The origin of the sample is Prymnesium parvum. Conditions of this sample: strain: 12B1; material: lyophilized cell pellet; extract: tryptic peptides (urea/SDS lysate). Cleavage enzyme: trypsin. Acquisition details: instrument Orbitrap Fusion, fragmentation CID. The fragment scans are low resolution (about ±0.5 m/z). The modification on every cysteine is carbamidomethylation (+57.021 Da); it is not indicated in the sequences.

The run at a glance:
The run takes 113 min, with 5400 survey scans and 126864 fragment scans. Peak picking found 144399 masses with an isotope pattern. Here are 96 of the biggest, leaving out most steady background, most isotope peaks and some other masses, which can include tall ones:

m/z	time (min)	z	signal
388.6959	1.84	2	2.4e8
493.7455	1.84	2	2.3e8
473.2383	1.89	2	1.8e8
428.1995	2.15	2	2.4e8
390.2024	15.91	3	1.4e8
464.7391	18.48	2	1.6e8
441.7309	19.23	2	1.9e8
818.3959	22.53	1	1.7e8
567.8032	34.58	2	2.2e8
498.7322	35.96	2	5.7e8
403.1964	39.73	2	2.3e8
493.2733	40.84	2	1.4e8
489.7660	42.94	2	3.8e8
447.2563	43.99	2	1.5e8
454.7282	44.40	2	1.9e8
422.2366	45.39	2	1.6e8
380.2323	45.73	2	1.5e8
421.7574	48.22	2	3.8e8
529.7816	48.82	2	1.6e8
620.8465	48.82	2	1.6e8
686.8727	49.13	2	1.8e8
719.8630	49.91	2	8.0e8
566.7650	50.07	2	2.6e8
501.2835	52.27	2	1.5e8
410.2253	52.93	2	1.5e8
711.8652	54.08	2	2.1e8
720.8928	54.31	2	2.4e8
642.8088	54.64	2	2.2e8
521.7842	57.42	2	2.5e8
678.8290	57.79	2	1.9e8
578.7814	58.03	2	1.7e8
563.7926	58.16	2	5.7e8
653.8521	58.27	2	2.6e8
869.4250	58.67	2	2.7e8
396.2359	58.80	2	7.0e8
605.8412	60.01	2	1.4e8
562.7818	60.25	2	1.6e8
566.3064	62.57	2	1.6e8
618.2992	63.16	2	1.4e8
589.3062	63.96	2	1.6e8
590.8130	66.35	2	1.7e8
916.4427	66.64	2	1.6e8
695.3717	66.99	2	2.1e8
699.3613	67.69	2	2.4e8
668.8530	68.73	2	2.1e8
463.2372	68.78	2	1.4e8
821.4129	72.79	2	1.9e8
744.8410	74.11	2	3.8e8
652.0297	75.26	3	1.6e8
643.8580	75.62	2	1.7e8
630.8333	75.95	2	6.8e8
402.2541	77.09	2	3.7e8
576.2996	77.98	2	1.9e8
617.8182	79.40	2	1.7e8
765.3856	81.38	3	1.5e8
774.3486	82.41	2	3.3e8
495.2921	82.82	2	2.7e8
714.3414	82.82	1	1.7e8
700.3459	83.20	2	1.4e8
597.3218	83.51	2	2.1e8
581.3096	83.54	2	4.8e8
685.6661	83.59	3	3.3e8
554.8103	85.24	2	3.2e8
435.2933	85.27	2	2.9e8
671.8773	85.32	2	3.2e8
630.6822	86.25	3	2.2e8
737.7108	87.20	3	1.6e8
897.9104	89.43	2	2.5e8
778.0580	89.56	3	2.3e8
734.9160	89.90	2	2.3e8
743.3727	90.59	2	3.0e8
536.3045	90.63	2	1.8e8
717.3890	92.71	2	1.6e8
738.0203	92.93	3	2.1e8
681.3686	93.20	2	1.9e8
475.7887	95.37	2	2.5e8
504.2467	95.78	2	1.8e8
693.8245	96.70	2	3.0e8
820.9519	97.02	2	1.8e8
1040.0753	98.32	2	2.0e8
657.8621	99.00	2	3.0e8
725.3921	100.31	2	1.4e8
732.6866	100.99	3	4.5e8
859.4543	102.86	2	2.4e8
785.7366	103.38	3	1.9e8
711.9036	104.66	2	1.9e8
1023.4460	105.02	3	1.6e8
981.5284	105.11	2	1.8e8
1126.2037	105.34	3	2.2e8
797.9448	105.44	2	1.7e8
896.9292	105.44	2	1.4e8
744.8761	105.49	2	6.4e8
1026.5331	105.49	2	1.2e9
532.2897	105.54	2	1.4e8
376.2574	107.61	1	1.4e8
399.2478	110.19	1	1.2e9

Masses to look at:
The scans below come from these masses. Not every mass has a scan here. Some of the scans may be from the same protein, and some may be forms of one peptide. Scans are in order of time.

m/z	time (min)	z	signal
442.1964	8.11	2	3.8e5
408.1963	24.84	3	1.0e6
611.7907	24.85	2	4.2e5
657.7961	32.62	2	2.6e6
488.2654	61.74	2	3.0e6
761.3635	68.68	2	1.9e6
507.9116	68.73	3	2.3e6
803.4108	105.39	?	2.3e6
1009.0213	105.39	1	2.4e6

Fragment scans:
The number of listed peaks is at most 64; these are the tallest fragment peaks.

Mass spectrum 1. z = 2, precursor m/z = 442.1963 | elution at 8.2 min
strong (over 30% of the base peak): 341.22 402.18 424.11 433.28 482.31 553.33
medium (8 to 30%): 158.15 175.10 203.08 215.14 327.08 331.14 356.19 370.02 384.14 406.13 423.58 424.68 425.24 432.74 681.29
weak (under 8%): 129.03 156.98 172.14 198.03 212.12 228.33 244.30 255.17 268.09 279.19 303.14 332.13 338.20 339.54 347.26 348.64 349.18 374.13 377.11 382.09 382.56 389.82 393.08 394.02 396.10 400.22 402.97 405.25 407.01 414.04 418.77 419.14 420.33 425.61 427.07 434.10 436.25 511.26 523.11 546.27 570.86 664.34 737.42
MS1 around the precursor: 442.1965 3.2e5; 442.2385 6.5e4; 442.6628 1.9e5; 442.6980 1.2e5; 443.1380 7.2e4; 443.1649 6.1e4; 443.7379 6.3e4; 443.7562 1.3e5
Likeliest peptide: SDQAGSYR, 0.99
Peaks accounted for: y4 at 482.31 | precursor-H2O²⁺ at 433.28 | b4 at 402.18 | y5 at 553.33 | y6²⁺ at 341.22 | y6 at 681.29 | b2 at 203.08 | y3 at 425.24 | y1 or a2 at 175.10 | b3 at 331.14 | y1-NH3 at 158.15 | b4-H2O at 384.14 | y2 at 338.20 | a3 at 303.14 | b6 at 546.27 | y6-NH3 at 664.34

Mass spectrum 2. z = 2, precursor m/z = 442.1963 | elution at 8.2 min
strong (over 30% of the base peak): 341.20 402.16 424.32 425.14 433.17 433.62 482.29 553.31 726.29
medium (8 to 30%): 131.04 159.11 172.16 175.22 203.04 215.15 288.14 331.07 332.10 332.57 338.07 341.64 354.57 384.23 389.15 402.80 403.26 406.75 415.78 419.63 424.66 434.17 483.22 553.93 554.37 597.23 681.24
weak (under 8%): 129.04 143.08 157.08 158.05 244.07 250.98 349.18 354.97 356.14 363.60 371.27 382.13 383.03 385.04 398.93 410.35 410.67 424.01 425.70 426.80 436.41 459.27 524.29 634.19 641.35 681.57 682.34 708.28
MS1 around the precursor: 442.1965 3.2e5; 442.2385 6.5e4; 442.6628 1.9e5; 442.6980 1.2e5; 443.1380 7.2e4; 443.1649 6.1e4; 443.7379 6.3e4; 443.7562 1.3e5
The same precursor as scan 1 and at about the same time. Shared peaks include that scan's b3, b4, y2, y3, y4, y5, y6 and y6²⁺.
Likeliest peptide: SDQAGSYR, 0.99
Peaks accounted for: y4 at 482.29 | precursor-H2O²⁺ at 433.62 | b4 at 402.16 | y5 at 553.31 | y6²⁺ at 341.20 | y3 at 425.14 | b3 at 331.07 | y1 at 175.22 | y4+i at 483.22 | b2 at 203.04 | y2 at 338.07 | b4-H2O at 384.23 | y6 at 681.24 | y1-H2O at 157.08 | b5 at 459.27

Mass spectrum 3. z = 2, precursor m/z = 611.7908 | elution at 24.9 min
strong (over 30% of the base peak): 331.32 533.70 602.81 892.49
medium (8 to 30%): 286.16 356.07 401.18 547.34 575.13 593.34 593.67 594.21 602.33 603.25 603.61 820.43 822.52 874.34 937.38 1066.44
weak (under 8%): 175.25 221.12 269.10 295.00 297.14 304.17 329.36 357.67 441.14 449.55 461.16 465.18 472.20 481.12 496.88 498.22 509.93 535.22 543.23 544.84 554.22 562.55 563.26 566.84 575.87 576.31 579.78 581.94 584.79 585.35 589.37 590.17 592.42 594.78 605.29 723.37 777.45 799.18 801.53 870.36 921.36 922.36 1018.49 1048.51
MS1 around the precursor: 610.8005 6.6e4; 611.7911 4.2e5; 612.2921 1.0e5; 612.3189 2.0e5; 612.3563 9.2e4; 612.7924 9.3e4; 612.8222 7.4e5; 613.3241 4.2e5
Likeliest peptide: ERDYAAADGVR, 0.99
Peaks accounted for: b8 at 892.49 | precursor-H2O²⁺ at 602.81 | y3 at 331.32 | b4-NH3 or y10²⁺ at 547.34 | b8-H2O at 874.34 | y8 at 822.52 | b3 at 401.18 | y9 at 937.38 | b2 at 286.16 | b2-NH3 at 269.10 | b10 at 1048.51 | b7 at 777.45 | y1 at 175.25

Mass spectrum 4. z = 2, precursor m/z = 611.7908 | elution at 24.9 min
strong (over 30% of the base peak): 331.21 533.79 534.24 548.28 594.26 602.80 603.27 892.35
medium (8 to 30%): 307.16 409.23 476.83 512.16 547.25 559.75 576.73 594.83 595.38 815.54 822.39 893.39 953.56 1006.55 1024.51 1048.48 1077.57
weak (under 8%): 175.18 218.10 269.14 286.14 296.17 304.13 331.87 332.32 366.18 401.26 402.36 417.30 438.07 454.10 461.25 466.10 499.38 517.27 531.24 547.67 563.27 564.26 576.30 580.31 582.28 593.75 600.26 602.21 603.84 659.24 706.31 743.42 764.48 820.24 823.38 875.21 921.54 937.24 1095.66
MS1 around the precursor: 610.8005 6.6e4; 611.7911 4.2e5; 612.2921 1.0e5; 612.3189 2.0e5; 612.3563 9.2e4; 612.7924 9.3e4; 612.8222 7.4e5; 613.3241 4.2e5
The same precursor as scan 3 and at about the same time. Recurring here: scan 3's b2, b3, b8, b10, y1, y3 and y8.
Likeliest peptide: ERDYAAADGVR, 0.99
Peaks accounted for: b8 at 892.35 | y3 at 331.21 | precursor-H2O²⁺ at 603.27 | b4-NH3 at 547.25 | b8+i at 893.39 | b10 at 1048.48 | y8 at 822.39 | b2-NH3 at 269.14 | b3 at 401.26 | y5 at 517.27 | b8-NH3 at 875.21 | y1 at 175.18 | y7 at 659.24 | b4 at 564.26 | y5-H2O at 499.38 | b2 at 286.14 | y8+i at 823.38 | b6 at 706.31

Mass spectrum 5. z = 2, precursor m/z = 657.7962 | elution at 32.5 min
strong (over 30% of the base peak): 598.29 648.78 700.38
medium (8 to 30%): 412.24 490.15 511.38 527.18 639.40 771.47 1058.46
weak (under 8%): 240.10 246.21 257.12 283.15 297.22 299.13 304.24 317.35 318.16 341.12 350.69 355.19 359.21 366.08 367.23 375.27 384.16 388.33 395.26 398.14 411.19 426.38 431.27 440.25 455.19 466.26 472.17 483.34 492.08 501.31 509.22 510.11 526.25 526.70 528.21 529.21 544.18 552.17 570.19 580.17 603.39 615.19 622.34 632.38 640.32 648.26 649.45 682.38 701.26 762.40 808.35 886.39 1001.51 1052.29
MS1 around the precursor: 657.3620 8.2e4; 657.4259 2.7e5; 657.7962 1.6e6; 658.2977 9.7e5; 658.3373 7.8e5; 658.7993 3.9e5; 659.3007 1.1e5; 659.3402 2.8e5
Likeliest peptide: QQGDDAPIDEAR, 0.99
Peaks accounted for: precursor-H2O²⁺ at 648.78 | y6 at 700.38 | b6-NH3 at 598.29 | b5-NH3 at 527.18 | b4-NH3 at 412.24 | y7 at 771.47 | y4 at 490.15 | y10 at 1058.46 | y2 at 246.21 | y8 at 886.39 | b5-H2O at 526.25 | y3 at 375.27 | b2-NH3 at 240.10 | b5 at 544.18 | b3-NH3 at 297.22 | b2 at 257.12 | y5 at 603.39 | b5-NH3+i at 528.21 | b10-NH3 at 1052.29 | y6+i at 701.26

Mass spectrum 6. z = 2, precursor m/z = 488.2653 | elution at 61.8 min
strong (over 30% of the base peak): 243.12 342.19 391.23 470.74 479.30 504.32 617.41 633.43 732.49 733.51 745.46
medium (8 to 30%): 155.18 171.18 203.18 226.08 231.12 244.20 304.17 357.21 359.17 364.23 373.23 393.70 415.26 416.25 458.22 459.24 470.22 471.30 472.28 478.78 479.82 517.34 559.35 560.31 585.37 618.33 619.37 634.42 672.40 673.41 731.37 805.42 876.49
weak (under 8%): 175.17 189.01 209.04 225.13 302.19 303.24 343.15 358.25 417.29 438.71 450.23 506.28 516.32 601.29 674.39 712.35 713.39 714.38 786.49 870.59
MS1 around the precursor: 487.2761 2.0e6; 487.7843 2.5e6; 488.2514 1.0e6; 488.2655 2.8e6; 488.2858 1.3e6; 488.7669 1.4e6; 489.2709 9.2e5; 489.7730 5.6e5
Likeliest peptide: VMQLLSER, 0.95
Peaks accounted for: y6 at 745.46 | y3 at 391.23 | precursor-H2O²⁺ at 479.30 | y5 at 617.41 | y4 at 504.32 | b3-NH3 at 342.19 | b5 at 585.37 | b3 at 359.17 | b2 at 231.12 | b4 at 472.28 | a2 at 203.18 | y3-H2O or y6²⁺ at 373.23 | b6 at 672.40 | y2 at 304.17 | y5+i at 618.33 | y7 at 876.49 | y7²⁺ at 438.71 | y1 at 175.17

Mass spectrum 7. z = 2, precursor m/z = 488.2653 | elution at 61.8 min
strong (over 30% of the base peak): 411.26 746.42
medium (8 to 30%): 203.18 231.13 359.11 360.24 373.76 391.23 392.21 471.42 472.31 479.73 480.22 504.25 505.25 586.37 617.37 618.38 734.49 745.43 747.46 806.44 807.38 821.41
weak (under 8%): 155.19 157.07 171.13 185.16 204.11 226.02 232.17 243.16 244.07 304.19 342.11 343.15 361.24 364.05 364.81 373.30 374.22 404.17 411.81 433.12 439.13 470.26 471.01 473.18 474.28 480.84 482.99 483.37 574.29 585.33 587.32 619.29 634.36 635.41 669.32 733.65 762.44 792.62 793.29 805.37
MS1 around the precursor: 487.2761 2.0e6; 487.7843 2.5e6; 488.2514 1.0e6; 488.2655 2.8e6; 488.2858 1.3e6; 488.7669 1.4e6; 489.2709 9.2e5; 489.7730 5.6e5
Same precursor as scan 6 and at about the same time. The peaks in common include scan 6's b3, b4, b5, y2, y3, y4, y5 and y6.
Likeliest peptide: VMQLLSER, 0.90
Peaks accounted for: y3 at 391.23 | y6 at 745.43 | b2 at 231.13 | y4 at 504.25 | a2 at 203.18 | b4 at 472.31 | y5 at 617.37 | y3+i at 392.21 | b3 at 359.11 | y2 at 304.19 | b5 at 585.33 | y1-H2O at 157.07 | y3-NH3 at 374.22 | b3-NH3 at 342.11

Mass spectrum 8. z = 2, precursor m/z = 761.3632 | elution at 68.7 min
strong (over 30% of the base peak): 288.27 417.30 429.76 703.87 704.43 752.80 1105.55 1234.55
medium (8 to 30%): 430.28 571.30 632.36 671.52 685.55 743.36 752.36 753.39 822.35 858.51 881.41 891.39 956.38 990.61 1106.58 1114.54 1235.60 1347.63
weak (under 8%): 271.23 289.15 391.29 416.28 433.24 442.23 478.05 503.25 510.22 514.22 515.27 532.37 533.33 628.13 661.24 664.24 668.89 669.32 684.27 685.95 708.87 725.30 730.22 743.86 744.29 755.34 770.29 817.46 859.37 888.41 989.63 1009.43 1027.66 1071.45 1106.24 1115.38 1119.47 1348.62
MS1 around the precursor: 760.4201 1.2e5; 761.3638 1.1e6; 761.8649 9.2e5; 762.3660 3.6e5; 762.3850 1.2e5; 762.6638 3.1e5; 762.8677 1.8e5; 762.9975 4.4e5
Likeliest peptide: DFQSADAVRDELR, 0.99
Peaks accounted for: y12²⁺ at 703.87 | y2 at 288.27 | b11 at 1234.55 | y7²⁺ at 429.76 | y3 at 417.30 | precursor-H2O²⁺ at 752.80 | b10 at 1105.55 | b11+i at 1235.60 | y7 at 858.51 | b9 at 990.61 | b12 at 1347.63 | y10-NH3 at 1114.54 | b8-NH3 at 817.46 | b12+i at 1348.62 | b3 at 391.29 | y7+i at 859.37 | y2-NH3 at 271.23 | y10-NH3+i at 1115.38 | b6 at 664.24

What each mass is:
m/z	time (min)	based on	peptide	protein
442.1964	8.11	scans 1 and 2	SDQAGSYR	Cysteinyl-tRNA ligase anticodon binding domain-containing protein (A0AB34J786)
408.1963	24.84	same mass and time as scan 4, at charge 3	ERDYAAADGVR	Cysteinyl-tRNA ligase anticodon binding domain-containing protein (A0AB34J786)
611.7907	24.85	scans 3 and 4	ERDYAAADGVR	Cysteinyl-tRNA ligase anticodon binding domain-containing protein (A0AB34J786)
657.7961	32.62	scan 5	QQGDDAPIDEAR	Cysteinyl-tRNA ligase anticodon binding domain-containing protein (A0AB34J786)
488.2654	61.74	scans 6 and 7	VMQLLSER	Cysteinyl-tRNA ligase anticodon binding domain-containing protein (A0AB34J786)
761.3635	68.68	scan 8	DFQSADAVRDELR	Cysteinyl-tRNA ligase anticodon binding domain-containing protein (A0AB34J786)
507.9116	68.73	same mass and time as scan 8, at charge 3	DFQSADAVRDELR	Cysteinyl-tRNA ligase anticodon binding domain-containing protein (A0AB34J786)
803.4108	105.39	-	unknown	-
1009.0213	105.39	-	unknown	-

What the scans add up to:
- Scans 1, 2, 3, 4, 5, 6, 7 and 8: 5 peptides of Cysteinyl-tRNA ligase anticodon binding domain-containing protein (AB1Y20_005677, A0AB34J786). These scans cover residues 75-85, 184-191, 193-212 and 220-232 of its 547 residues.